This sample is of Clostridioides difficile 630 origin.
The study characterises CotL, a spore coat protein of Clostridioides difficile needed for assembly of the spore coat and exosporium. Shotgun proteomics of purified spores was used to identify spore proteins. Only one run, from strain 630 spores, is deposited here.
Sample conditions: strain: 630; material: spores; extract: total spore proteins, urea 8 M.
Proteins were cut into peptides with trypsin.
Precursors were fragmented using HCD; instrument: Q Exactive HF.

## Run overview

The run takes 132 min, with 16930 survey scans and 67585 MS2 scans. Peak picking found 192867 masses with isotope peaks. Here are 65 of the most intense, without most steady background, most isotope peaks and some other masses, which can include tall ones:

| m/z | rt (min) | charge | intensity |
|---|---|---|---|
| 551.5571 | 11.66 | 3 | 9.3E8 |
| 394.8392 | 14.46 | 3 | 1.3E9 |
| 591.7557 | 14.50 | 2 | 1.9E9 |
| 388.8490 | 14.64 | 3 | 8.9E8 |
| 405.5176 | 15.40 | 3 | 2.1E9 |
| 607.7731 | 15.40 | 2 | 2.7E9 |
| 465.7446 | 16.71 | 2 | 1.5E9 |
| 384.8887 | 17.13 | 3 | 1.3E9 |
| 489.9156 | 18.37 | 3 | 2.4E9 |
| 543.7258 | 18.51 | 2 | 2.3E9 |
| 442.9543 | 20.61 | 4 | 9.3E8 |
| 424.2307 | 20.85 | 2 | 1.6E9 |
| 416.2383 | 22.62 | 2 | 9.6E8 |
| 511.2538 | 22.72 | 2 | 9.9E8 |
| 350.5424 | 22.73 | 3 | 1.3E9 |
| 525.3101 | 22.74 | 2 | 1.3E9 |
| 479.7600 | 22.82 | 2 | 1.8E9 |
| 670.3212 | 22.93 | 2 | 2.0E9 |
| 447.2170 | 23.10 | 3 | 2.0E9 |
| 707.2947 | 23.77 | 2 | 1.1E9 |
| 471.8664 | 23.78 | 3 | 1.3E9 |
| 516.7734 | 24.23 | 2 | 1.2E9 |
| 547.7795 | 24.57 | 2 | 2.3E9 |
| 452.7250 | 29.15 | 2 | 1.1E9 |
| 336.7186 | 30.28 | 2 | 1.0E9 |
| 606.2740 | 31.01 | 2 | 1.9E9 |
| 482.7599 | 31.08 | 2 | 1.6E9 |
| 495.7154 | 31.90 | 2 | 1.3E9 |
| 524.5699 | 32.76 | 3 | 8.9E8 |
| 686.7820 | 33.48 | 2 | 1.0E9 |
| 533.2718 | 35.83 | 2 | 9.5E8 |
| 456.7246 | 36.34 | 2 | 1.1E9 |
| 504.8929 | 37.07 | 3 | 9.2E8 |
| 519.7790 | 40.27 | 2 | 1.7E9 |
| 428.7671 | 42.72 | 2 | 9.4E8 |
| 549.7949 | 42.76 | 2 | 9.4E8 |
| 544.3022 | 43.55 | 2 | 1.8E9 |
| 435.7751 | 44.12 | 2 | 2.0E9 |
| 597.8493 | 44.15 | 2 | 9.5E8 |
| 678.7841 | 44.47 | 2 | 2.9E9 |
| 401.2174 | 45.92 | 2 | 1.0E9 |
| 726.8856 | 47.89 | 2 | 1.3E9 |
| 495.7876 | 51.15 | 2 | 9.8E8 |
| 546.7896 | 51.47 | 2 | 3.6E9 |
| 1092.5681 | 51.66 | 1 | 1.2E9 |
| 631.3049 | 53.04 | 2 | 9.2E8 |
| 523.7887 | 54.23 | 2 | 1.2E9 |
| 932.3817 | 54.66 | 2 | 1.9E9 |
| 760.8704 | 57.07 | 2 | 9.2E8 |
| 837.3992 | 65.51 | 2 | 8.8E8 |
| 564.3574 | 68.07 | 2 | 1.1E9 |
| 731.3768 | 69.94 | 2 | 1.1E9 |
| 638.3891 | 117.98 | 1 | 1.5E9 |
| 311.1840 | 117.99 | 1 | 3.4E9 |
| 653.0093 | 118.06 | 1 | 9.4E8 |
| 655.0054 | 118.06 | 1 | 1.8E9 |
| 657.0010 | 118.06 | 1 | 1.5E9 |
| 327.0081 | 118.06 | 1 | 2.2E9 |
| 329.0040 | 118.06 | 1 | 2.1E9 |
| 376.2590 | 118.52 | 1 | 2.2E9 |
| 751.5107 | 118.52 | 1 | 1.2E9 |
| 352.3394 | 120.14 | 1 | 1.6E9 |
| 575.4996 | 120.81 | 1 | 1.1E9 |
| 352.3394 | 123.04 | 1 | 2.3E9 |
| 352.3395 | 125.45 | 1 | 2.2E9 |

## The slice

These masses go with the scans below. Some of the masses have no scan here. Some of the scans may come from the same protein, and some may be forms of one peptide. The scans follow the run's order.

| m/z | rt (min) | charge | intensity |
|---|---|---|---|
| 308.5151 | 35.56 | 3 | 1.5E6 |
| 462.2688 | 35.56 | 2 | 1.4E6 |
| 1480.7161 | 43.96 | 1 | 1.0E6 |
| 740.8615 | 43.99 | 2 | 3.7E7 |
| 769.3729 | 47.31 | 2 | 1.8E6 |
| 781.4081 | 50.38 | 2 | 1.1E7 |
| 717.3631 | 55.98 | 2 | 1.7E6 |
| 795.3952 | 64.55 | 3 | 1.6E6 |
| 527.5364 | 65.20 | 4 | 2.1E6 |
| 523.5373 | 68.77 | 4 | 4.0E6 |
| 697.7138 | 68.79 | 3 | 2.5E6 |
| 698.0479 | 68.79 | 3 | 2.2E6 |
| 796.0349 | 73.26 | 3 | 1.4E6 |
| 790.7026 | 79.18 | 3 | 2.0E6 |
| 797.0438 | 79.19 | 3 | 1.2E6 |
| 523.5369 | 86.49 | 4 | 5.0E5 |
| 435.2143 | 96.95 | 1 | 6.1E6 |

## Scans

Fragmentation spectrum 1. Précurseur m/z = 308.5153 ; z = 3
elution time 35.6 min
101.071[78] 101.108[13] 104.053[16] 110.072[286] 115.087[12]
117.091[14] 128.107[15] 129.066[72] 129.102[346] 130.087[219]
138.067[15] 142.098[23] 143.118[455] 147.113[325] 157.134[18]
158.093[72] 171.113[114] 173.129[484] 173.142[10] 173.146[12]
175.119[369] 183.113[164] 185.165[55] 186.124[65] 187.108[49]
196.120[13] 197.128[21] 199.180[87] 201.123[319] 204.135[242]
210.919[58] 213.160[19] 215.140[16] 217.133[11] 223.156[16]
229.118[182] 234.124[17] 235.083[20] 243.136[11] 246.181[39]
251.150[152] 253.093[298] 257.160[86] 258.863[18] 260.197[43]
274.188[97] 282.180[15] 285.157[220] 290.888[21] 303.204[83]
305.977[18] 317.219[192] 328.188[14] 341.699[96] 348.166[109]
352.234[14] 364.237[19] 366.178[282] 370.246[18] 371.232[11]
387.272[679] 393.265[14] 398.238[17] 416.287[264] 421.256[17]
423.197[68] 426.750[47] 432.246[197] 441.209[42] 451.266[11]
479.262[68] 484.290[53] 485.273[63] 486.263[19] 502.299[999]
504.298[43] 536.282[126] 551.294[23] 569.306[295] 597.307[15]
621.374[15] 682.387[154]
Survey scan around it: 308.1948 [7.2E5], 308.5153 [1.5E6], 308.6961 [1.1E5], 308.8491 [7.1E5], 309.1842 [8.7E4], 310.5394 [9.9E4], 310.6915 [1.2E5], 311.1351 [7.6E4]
Assignment: AGLLHDIGK
Match confidence: 0.99
Also possible: none
Protein: Ribonuclease Y (rny, Q18BJ3)
Assignments: {"a2": 101.071, "immonium K": 101.108, "immonium H": 110.072, "b2": 129.066, "y1-H2O": 129.102, "y1-NH3": 130.087, "y1": 147.113, "y2-H2O": 186.124, "y2-NH3": 187.108, "y2": 204.135, "y5(2+)": 285.157, "y3": 317.219, "y6(2+)": 341.699, "internal LLH": 364.237, "internal LHD": 366.178, "y7(2+)": 398.238, "internal GLLH": 421.256, "internal HDIG": 423.197, "y8(2+)": 426.750, "y4": 432.246, "internal LLHD": 479.262, "y5-H2O": 551.294, "y5": 569.306, "y6": 682.387}

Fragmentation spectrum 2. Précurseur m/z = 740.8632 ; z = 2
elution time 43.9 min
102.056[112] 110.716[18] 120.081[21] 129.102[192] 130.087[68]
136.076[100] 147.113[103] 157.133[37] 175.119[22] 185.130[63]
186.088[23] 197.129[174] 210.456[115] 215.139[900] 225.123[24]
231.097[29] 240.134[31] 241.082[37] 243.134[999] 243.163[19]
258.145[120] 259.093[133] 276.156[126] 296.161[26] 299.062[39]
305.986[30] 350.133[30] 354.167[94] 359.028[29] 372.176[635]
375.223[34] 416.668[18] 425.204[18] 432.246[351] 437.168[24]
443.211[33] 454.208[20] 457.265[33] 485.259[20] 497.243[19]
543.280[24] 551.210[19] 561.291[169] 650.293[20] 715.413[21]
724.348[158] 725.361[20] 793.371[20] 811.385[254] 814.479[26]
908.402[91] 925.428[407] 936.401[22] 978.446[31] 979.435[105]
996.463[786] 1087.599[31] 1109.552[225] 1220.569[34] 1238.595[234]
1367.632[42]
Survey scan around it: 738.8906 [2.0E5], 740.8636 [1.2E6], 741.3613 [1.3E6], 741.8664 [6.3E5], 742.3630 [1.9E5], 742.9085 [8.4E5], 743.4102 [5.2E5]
Assignment: LEEIANSYEGVEK
Match confidence: 0.99
Also possible: none
Protein: Ribonuclease Y (rny, Q18BJ3)
Assignments: {"immonium E": 102.056, "y1-H2O": 129.102, "y1-NH3": 130.087, "immonium Y": 136.076, "y1": 147.113, "internal IA-CO": 157.133, "internal IA": 185.130, "internal AN": 186.088, "a2": 215.139, "b2-H2O": 225.123, "internal EE-CO": 231.097, "internal EE-H2O": 241.082, "b2": 243.134, "y2-H2O": 258.145, "internal EE": 259.093, "y2": 276.156, "internal YEG": 350.133, "b3-H2O": 354.167, "b3": 372.176, "y3": 375.223, "y4": 432.246, "internal SYEG": 437.168, "internal EEIA": 443.211, "y8-H2O(2+)": 454.208, "a4": 457.265, "b4": 485.259, "y5-H2O": 543.280, "y5": 561.291, "y6": 724.348, "y7-H2O": 793.371, "y7": 811.385, "y8-NH3": 908.402, "y8": 925.428, "y9-H2O": 978.446, "y9-NH3": 979.435, "y9": 996.463, "y10": 1109.552, "y11-H2O": 1220.569, "y11": 1238.595, "y12": 1367.632}

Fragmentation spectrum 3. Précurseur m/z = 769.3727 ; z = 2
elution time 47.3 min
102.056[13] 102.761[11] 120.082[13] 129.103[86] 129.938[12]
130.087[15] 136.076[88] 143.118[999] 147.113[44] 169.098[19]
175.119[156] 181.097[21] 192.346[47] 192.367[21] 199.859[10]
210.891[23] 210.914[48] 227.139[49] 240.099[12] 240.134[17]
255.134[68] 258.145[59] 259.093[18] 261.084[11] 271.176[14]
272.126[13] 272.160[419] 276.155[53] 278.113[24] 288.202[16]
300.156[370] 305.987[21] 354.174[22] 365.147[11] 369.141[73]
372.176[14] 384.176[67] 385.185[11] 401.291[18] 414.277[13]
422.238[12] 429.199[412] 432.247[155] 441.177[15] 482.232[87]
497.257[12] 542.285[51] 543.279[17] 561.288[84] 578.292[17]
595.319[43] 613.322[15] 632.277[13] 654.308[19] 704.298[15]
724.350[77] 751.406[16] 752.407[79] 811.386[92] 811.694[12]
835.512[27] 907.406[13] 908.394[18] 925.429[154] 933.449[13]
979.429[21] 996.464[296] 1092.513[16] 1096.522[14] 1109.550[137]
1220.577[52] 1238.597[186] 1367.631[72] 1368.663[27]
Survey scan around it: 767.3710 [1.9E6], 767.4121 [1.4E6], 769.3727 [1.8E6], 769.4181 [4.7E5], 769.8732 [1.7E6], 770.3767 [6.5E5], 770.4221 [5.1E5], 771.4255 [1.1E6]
Against scan 2, this peptide measures about 57.02 Da heavier. Shared peaks include scan 2's y5, y6, y7, y8, y9, y10, y11 and y12. Moved by the same mass: that scan's b2 to 300.156, b3 to 429.199, b4 to 542.285.
Assignment: (+57.02)-LEEIANSYEGVEK
Match confidence: 0.85
Also possible: none
Protein: Ribonuclease Y (rny, Q18BJ3)
Assignments: {"immonium E": 102.056, "y1-H2O": 129.103, "y1-NH3": 130.087, "immonium Y": 136.076, "a1": 143.118, "y1": 147.113, "y2-H2O": 258.145, "internal EE": 259.093, "a2": 272.160, "y2": 276.155, "b2": 300.156, "internal NSY": 365.147, "internal EEI": 372.176, "b3": 429.199, "y4": 432.247, "b4": 542.285, "y5-H2O": 543.279, "y5": 561.288, "b5": 613.322, "y6": 724.350, "y7": 811.386, "y8-H2O": 907.406, "y8-NH3": 908.394, "y8": 925.429, "y9-NH3": 979.429, "y9": 996.464, "y10-NH3": 1092.513, "y10": 1109.550, "y11-H2O": 1220.577, "y11": 1238.597, "y12": 1367.631}

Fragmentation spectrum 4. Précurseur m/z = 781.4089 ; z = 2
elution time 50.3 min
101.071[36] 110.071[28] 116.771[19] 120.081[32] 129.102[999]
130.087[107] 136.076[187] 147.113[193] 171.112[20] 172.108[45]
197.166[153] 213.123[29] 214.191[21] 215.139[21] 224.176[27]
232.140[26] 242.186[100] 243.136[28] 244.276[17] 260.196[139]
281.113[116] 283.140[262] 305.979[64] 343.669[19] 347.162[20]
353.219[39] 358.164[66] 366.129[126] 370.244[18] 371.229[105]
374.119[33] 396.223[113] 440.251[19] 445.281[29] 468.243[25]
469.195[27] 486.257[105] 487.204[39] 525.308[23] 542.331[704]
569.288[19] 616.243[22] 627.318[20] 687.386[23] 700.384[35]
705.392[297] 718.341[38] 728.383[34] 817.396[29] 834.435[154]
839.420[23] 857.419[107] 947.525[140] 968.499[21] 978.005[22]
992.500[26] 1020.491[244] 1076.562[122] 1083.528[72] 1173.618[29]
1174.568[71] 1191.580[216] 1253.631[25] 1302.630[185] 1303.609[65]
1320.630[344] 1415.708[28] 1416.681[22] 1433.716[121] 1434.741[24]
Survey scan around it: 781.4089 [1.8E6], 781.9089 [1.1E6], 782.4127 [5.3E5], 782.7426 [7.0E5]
Assignment: KIEDELEYPGQIK
Match confidence: 0.99
Also possible: none
Protein: Ribonuclease Y (rny, Q18BJ3)
Assignments: {"immonium Q": 101.071, "y1-H2O": 129.102, "y1-NH3": 130.087, "immonium Y": 136.076, "y1": 147.113, "a2": 214.191, "internal IE-CO": 215.139, "b2-H2O": 224.176, "b2": 242.186, "internal IE": 243.136, "y2": 260.196, "internal PGQ": 283.140, "b3-H2O": 353.219, "internal IED": 358.164, "y3-H2O": 370.244, "b3": 371.229, "internal EDE": 374.119, "internal PGQI": 396.223, "y4": 445.281, "b4-H2O": 468.243, "b4": 486.257, "internal IEDE": 487.204, "y5-NH3": 525.308, "y5": 542.331, "a6": 700.384, "y6": 705.392, "b6": 728.383, "y7": 834.435, "b7-H2O": 839.420, "b7": 857.419, "y8": 947.525, "a8": 992.500, "b8": 1020.491, "y9": 1076.562, "b10": 1174.568, "y10": 1191.580, "b11": 1302.630, "y11-NH3": 1303.609, "y11": 1320.630, "b12": 1415.708, "y12-NH3": 1416.681, "y12": 1433.716}

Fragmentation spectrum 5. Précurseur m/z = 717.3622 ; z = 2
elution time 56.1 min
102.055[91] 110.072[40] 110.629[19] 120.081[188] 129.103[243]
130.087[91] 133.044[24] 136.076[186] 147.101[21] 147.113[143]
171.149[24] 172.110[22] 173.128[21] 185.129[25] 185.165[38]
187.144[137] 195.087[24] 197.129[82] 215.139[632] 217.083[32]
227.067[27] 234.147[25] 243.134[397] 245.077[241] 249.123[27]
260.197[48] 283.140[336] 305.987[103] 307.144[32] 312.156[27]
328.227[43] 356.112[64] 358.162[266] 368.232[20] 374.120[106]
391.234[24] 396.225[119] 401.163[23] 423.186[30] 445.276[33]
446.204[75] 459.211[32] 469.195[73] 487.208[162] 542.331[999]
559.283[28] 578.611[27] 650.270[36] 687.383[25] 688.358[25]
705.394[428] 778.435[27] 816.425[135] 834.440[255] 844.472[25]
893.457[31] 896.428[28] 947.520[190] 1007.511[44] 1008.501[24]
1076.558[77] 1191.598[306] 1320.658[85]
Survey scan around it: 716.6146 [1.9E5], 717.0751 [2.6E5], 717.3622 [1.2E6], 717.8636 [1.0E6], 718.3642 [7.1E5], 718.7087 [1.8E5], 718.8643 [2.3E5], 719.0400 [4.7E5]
Relative to scan 4, the neutral mass is about 128.09 Da lighter. The peaks in common include scan 4's y4, y5, y6, y7, y8, y9, y10 and y11. Shifted by that mass: scan 4's b3 to 243.134 (b2 here), b4 to 358.162 (b3 here).
Assignment: IEDELEYPGQIK
Match confidence: 0.99
Also possible: none
Protein: Ribonuclease Y (rny, Q18BJ3)
Assignments: {"immonium E": 102.055, "y1-H2O": 129.103, "y1-NH3": 130.087, "immonium Y": 136.076, "y1": 147.113, "a2": 215.139, "internal ED-CO": 217.083, "internal ED-H2O": 227.067, "b2": 243.134, "internal ED": 245.077, "y2": 260.197, "internal PGQ": 283.140, "internal EDE-H2O": 356.112, "b3": 358.162, "internal EDE": 374.120, "internal PGQI": 396.225, "y4": 445.276, "internal YPGQ": 446.204, "a4": 459.211, "b4-H2O": 469.195, "b4": 487.208, "y5": 542.331, "y6-NH3": 688.358, "y6": 705.394, "y7-H2O": 816.425, "y7": 834.440, "y8": 947.520, "y9": 1076.558, "y10": 1191.598, "y11": 1320.658}

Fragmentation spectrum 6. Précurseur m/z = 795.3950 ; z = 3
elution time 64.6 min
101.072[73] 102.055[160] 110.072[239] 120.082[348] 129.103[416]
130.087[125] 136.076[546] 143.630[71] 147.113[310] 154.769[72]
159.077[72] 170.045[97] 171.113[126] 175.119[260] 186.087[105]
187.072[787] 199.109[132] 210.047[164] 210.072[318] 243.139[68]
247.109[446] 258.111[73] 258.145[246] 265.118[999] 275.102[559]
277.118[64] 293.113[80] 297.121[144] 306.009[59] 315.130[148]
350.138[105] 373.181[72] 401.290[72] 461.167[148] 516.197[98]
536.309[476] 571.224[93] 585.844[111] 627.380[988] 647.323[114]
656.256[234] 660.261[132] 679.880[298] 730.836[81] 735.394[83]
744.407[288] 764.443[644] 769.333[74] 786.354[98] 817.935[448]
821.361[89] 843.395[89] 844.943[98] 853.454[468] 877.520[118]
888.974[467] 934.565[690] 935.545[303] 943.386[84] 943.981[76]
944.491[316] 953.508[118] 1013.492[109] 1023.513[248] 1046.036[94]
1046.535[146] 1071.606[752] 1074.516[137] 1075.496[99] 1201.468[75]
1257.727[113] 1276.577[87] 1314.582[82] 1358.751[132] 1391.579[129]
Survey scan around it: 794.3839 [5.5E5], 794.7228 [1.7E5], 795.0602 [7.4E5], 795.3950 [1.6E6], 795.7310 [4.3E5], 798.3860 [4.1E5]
Assignment: EYGEQAAFETSVHGIHPELIR picked at isotope +1
Match confidence: 0.99
Also possible: none
Protein: Ribonuclease Y (rny, Q18BJ3)
Assignments: {"immonium Q": 101.072, "a1": 102.055, "immonium H": 110.072, "immonium F": 120.082, "immonium Y": 136.076, "internal GE-CO": 159.077, "internal GI": 171.113, "y1": 175.119, "internal GE": 187.072, "internal EQ": 258.111, "a2": 265.118, "b2-H2O": 275.102, "internal FE": 277.118, "b2": 293.113, "internal GEQ-H2O": 297.121, "internal GEQ": 315.130, "b3": 350.138, "y3": 401.290, "b4-H2O": 461.167, "y9(2+)": 536.309, "y10(2+)": 585.844, "y5": 627.380, "b6-H2O": 660.261, "y12(2+)": 679.880, "y13-H2O(2+)": 735.394, "y13(2+)": 744.407, "y6": 764.443, "y14(2+)": 817.935, "y15-NH3(2+)": 844.943, "y15(2+)": 853.454, "y7": 877.520, "y16(2+)": 888.974, "y8": 934.565, "y17-H2O(2+)": 943.981, "y17-NH3(2+)": 944.491, "y19(2+)": 1046.036, "y19(2+) isotope": 1046.535, "y9": 1071.606, "y11": 1257.727, "y12": 1358.751}

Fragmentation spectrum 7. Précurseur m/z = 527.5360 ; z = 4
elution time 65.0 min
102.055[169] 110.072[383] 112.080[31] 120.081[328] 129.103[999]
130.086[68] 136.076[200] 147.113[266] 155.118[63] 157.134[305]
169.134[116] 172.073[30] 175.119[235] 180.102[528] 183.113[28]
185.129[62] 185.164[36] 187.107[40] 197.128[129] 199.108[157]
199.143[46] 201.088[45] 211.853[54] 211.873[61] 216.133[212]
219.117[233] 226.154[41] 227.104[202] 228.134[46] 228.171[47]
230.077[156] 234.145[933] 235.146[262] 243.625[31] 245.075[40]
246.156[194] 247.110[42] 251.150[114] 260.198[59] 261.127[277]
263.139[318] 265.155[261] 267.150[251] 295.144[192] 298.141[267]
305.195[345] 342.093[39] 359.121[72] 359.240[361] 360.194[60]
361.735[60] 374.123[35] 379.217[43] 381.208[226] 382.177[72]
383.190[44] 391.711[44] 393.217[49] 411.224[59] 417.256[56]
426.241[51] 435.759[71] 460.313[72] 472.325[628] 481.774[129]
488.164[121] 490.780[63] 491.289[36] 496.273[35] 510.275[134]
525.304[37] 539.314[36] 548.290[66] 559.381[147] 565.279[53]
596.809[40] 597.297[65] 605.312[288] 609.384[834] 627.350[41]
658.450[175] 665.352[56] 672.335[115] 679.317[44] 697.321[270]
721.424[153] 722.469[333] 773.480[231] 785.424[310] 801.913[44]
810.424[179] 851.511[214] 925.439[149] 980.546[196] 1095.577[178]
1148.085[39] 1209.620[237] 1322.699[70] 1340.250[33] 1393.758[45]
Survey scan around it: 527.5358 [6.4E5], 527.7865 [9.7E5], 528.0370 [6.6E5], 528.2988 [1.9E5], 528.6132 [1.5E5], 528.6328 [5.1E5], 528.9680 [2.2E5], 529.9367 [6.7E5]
Assignment: IM(+15.99)VKPEAINDEEIHLLAR
Match confidence: 0.99
Also possible: none
Protein: Ribonuclease Y (rny, Q18BJ3)
Assignments: {"immonium E": 102.055, "immonium H": 110.072, "y1": 175.119, "b2-CH4SO": 197.128, "y2": 246.156, "b2": 261.127, "internal PEA": 298.141, "y5(2+)": 305.195, "internal NDE": 359.121, "y3": 359.240, "b3": 360.194, "y6(2+)": 361.735, "b7(2+)": 393.217, "internal PEAI": 411.224, "y7-H2O(2+)": 417.256, "y4": 472.325, "y8-H2O(2+)": 481.774, "internal NDEE": 488.164, "y8(2+)": 490.780, "y9(2+)": 548.290, "y10(2+)": 605.312, "y5": 609.384, "y17(3+)": 665.352, "b7-CH4SO": 721.424, "y6": 722.469, "b7": 785.424, "y14-NH3(2+)": 801.913, "y14(2+)": 810.424, "y7": 851.511, "y8": 980.546, "y9": 1095.577, "y10": 1209.620, "y11": 1322.699, "y12": 1393.758}

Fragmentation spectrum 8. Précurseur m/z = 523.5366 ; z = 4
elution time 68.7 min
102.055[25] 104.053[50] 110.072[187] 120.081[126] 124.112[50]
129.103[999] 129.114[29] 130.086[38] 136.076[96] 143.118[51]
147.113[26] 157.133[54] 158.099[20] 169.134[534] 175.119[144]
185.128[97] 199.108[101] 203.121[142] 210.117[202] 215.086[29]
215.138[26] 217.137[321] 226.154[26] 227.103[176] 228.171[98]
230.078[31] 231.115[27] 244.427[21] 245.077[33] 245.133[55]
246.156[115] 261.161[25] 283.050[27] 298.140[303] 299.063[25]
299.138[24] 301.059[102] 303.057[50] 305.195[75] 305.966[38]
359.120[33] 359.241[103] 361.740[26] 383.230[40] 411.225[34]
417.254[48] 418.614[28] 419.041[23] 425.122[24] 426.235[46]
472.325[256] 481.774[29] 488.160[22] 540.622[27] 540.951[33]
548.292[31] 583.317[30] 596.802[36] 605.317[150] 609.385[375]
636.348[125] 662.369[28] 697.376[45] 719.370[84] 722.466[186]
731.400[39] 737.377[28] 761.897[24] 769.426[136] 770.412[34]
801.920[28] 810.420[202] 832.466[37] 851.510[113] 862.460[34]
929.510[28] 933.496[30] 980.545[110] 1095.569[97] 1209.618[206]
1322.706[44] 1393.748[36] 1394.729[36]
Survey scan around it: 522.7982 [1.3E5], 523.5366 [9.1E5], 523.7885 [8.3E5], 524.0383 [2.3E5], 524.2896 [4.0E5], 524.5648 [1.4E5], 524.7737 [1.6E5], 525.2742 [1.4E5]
Against scan 7, this peptide measures about 16.00 Da lighter. Recurring here: scan 7's y7, y8, y9, y9(2+), y10, y10(2+), y11 and y12. Moved by the same mass: scan 7's b2 to 245.133, b7 to 769.426.
Assignment: IMVKPEAINDEEIHLLAR
Match confidence: 0.99
Also possible: none
Protein: Ribonuclease Y (rny, Q18BJ3)
Assignments: {"immonium E": 102.055, "immonium M": 104.053, "immonium H": 110.072, "immonium R": 129.114, "internal AI-CO": 157.133, "y1": 175.119, "internal AI": 185.128, "internal PE-CO": 199.108, "internal MV-CO": 203.121, "a2": 217.137, "internal KP": 226.154, "internal PE": 227.103, "internal VK": 228.171, "internal ND": 230.078, "internal MV": 231.115, "internal DE": 245.077, "b2": 245.133, "y2": 246.156, "internal PEA": 298.140, "y5(2+)": 305.195, "internal NDE": 359.120, "y3": 359.241, "y6(2+)": 361.740, "internal PEAI": 411.225, "y7-H2O(2+)": 417.254, "internal KPEA": 426.235, "y4": 472.325, "y8-H2O(2+)": 481.774, "internal NDEE": 488.160, "y14(3+)": 540.622, "y14(3+) isotope": 540.951, "y9(2+)": 548.292, "y15(3+)": 583.317, "y10-NH3(2+)": 596.802, "y10(2+)": 605.317, "y5": 609.385, "y12(2+)": 697.376, "y6": 722.466, "y13(2+)": 761.897, "b7": 769.426, "y14-NH3(2+)": 801.920, "b14(2+)": 810.420, "y7": 851.510, "y8": 980.545, "y9": 1095.569, "y10": 1209.618, "y11": 1322.706, "y12": 1393.748}

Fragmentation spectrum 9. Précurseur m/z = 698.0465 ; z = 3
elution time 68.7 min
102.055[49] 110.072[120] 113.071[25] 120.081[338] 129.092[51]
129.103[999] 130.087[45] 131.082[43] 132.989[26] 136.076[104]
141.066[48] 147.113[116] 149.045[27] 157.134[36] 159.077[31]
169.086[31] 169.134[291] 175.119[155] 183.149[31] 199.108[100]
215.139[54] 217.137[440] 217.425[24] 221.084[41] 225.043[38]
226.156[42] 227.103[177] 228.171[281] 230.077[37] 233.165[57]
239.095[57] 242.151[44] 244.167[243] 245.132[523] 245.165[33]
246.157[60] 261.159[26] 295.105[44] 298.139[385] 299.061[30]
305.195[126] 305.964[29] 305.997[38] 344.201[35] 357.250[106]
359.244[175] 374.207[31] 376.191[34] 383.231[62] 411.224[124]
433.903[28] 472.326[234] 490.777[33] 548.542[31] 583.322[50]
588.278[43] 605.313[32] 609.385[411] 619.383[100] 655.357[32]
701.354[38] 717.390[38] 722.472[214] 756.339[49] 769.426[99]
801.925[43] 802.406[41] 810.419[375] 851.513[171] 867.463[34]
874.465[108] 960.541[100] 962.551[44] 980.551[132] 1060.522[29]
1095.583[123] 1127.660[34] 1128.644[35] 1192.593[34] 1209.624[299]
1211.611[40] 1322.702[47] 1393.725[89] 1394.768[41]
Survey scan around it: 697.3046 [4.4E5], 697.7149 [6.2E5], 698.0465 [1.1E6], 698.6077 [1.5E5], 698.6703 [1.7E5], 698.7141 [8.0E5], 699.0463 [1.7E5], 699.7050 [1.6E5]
Assignment: IMVKPEAINDEEIHLLAR picked at isotope +1
Match confidence: 0.99
Also possible: none
Protein: Ribonuclease Y (rny, Q18BJ3)
Assignments: {"immonium E": 102.055, "immonium H": 110.072, "y1": 175.119, "internal PE-CO": 199.108, "a2": 217.137, "internal KP": 226.156, "internal PE": 227.103, "internal VK": 228.171, "internal ND": 230.077, "b2": 245.132, "y2": 246.157, "internal PEA": 298.139, "y5(2+)": 305.195, "b3": 344.201, "y3": 359.244, "internal PEAI": 411.224, "y4": 472.326, "y8(2+)": 490.777, "y10(2+)": 605.313, "y5": 609.385, "y6": 722.472, "b7": 769.426, "y14-NH3(2+)": 801.925, "b14(2+)": 810.419, "y7": 851.513, "y15(2+)": 874.465, "y8-H2O": 962.551, "y8": 980.551, "y9": 1095.583, "y10-NH3": 1192.593, "y10": 1209.624, "y11": 1322.702, "y12": 1393.725}

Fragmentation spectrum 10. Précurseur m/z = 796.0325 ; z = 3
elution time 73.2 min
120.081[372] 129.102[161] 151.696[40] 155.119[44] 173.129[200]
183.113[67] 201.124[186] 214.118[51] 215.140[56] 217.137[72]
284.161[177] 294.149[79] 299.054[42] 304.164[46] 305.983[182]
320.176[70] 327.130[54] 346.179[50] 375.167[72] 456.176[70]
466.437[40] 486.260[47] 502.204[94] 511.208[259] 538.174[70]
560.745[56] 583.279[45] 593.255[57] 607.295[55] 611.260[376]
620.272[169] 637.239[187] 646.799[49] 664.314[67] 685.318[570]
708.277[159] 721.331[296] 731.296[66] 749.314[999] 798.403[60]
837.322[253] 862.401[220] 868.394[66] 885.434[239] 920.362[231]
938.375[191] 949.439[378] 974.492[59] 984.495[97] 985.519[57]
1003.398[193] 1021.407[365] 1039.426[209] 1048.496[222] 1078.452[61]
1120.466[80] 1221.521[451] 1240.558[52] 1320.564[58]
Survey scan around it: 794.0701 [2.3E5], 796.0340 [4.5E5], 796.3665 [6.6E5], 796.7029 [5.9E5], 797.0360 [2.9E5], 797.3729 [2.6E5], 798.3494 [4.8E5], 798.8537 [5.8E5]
Assignment: C(+39.99)AADHVAETTVTVVSLPNDEM(+15.99)K
Match confidence: 0.70
Also possible: none
Protein: Ribonuclease Y (rny, Q18BJ3), if the peptide is right
Assignments: {"y1-H2O": 129.102, "internal TV-CO": 173.129, "internal TV-H2O": 183.113, "internal TV": 201.124, "y2": 294.149, "internal PND": 327.130, "y6(2+)": 375.167, "internal PNDE": 456.176, "b10-H2O(2+)": 511.208, "b5": 538.174, "b11-H2O(2+)": 560.745, "b12-H2O(2+)": 611.260, "b12(2+)": 620.272, "b6": 637.239, "y6-CH4SO": 685.318, "b7": 708.277, "y6-H2O": 731.296, "y6": 749.314, "y7-CH4SO": 798.403, "b8": 837.322, "y7": 862.401, "y8-CH4SO": 885.434, "b9-H2O": 920.362, "b9": 938.375, "y8": 949.439, "y18-H2O(2+)": 984.495, "b10-H2O": 1021.407, "b10": 1039.426, "y9": 1048.496, "b11-H2O": 1120.466, "b12-H2O": 1221.521, "b13-H2O": 1320.564}

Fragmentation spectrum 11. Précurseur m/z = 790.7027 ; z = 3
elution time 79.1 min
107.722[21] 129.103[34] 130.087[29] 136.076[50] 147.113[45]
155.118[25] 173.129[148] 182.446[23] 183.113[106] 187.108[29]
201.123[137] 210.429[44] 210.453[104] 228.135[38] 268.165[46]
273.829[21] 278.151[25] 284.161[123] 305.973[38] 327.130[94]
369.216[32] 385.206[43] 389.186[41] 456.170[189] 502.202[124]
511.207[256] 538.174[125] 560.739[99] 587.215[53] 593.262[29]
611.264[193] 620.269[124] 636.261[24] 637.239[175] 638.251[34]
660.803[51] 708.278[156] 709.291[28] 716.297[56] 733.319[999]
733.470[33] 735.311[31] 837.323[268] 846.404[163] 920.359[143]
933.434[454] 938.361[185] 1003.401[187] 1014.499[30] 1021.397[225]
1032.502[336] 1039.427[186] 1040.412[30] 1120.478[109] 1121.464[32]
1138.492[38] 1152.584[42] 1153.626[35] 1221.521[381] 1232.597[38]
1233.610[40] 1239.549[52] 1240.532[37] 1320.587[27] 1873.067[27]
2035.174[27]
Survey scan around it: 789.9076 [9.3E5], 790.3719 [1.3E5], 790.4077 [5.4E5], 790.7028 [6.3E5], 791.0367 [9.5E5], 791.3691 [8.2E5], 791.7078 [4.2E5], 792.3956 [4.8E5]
Assignment: C(+39.99)AADHVAETTVTVVSLPNDEMK
Match confidence: 0.70
Also possible: none
Protein: Ribonuclease Y (rny, Q18BJ3), if the peptide is right
Assignments: {"y1-H2O": 129.103, "y1-NH3": 130.087, "y1": 147.113, "internal TV-CO": 173.129, "internal TV-H2O": 183.113, "internal VS": 187.108, "internal TV": 201.123, "y2": 278.151, "internal PND": 327.130, "y3-H2O": 389.186, "internal PNDE": 456.170, "b10-H2O(2+)": 511.207, "b5": 538.174, "b11-H2O(2+)": 560.739, "internal PNDEM": 587.215, "b12-H2O(2+)": 611.264, "b12(2+)": 620.269, "y5": 636.261, "b6": 637.239, "b13-H2O(2+)": 660.803, "b7": 708.278, "y6-NH3": 716.297, "y6": 733.319, "b8": 837.323, "y7": 846.404, "b9-H2O": 920.359, "y8": 933.434, "b9": 938.361, "y9-H2O": 1014.499, "b10-H2O": 1021.397, "y9": 1032.502, "b10": 1039.427, "b11-H2O": 1120.478, "b11": 1138.492, "b12-H2O": 1221.521, "y11": 1232.597, "y11 isotope": 1233.610, "b12": 1239.549, "b13-H2O": 1320.587}

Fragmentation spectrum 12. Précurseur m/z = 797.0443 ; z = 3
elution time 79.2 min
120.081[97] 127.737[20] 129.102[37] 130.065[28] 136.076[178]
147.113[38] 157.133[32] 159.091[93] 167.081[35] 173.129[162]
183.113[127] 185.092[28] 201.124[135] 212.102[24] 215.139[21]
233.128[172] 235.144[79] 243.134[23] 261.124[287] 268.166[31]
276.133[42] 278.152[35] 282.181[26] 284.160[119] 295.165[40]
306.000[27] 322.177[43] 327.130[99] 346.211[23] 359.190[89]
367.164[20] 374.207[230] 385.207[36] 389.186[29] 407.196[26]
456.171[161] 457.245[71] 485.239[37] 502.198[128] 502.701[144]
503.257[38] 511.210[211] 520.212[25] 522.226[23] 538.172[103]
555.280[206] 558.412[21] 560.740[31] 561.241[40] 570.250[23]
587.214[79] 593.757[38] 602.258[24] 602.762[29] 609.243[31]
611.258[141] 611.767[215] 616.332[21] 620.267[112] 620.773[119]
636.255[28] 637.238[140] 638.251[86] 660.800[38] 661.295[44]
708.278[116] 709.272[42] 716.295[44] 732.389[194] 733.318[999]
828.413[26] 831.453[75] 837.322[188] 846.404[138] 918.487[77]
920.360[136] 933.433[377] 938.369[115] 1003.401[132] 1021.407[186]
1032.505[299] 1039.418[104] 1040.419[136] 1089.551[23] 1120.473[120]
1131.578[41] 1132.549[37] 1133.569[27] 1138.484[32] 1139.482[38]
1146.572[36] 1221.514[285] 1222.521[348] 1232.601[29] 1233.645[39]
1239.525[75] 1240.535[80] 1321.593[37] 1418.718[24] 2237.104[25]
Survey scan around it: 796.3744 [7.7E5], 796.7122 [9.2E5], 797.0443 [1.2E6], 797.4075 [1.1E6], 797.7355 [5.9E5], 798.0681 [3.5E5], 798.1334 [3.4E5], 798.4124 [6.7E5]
Assignment: C(+57.02)AADHVAETTVTVVSLPNDEMK picked at isotope +2
Match confidence: 0.99
Also possible: none
Protein: Ribonuclease Y (rny, Q18BJ3)
Assignments: {"y1-H2O": 129.102, "y1": 147.113, "y2-NH3": 261.124, "y2": 278.152, "internal PND": 327.130, "y6(2+)": 367.164, "y3-H2O": 389.186, "y3": 407.196, "internal PNDE": 456.171, "y4": 522.226, "internal PNDEM": 587.214, "y6-NH3": 716.295, "y6": 733.318, "y7": 846.404, "y8": 933.433, "y9": 1032.505, "y10": 1131.578}

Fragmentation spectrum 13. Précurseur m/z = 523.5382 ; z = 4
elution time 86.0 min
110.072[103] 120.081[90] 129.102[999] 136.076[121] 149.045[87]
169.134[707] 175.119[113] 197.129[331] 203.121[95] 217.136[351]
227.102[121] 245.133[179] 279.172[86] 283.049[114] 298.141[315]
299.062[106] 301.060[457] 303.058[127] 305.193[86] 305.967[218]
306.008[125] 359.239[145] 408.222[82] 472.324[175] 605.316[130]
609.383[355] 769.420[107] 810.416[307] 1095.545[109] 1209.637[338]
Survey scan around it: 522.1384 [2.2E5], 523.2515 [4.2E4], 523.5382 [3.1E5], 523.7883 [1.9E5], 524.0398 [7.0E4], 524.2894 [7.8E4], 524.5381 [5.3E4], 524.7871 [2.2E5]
The same precursor as scan 8, but 17 min later. Recurring here: that scan's b14(2+), y1, y3, y4, y5, y5(2+), y10 and y10(2+).
Assignment: IMVKPEAINDEEIHLLAR
Match confidence: 0.90
Also possible: none
Protein: Ribonuclease Y (rny, Q18BJ3)
Assignments: {"immonium H": 110.072, "y1": 175.119, "a2": 217.136, "b2": 245.133, "internal PEA": 298.141, "y5(2+)": 305.193, "y3": 359.239, "y4": 472.324, "y10(2+)": 605.316, "y5": 609.383, "b7": 769.420, "b14(2+)": 810.416, "y10": 1209.637}

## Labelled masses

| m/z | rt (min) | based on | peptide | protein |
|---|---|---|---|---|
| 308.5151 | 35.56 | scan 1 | AGLLHDIGK | rny |
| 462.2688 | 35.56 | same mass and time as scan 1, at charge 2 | AGLLHDIGK | rny |
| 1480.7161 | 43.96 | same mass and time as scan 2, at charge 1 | LEEIANSYEGVEK | rny |
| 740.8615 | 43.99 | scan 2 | LEEIANSYEGVEK | rny |
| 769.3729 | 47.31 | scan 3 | (+57.02)-LEEIANSYEGVEK | rny |
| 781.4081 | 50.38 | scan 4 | KIEDELEYPGQIK | rny |
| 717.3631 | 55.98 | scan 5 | IEDELEYPGQIK | rny |
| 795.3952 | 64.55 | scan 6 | EYGEQAAFETSVHGIHPELIR picked at isotope +1 | rny |
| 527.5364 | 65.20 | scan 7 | IM(+15.99)VKPEAINDEEIHLLAR | rny |
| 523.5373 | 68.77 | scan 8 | IMVKPEAINDEEIHLLAR | rny |
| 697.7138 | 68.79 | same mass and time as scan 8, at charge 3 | IMVKPEAINDEEIHLLAR | rny |
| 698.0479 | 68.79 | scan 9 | IMVKPEAINDEEIHLLAR picked at isotope +1 | rny |
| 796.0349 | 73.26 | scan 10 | C(+39.99)AADHVAETTVTVVSLPNDEM(+15.99)K (uncertain) | rny, if the peptide is right |
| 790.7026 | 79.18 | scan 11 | C(+39.99)AADHVAETTVTVVSLPNDEMK (uncertain) | rny, if the peptide is right |
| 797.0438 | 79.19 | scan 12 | C(+57.02)AADHVAETTVTVVSLPNDEMK picked at isotope +2 | rny |
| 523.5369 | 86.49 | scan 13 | IMVKPEAINDEEIHLLAR | rny |
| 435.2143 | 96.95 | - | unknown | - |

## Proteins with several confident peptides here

- Scans 1, 2, 3, 4, 5, 6, 7, 8, 9, 12 and 13: 7 peptides of Ribonuclease Y (rny, Q18BJ3). These scans cover residues 194-215, 294-314, 357-365, 441-453, 465-482 and 487-499 of its 513 residues. Scans 10 and 11 may belong here too.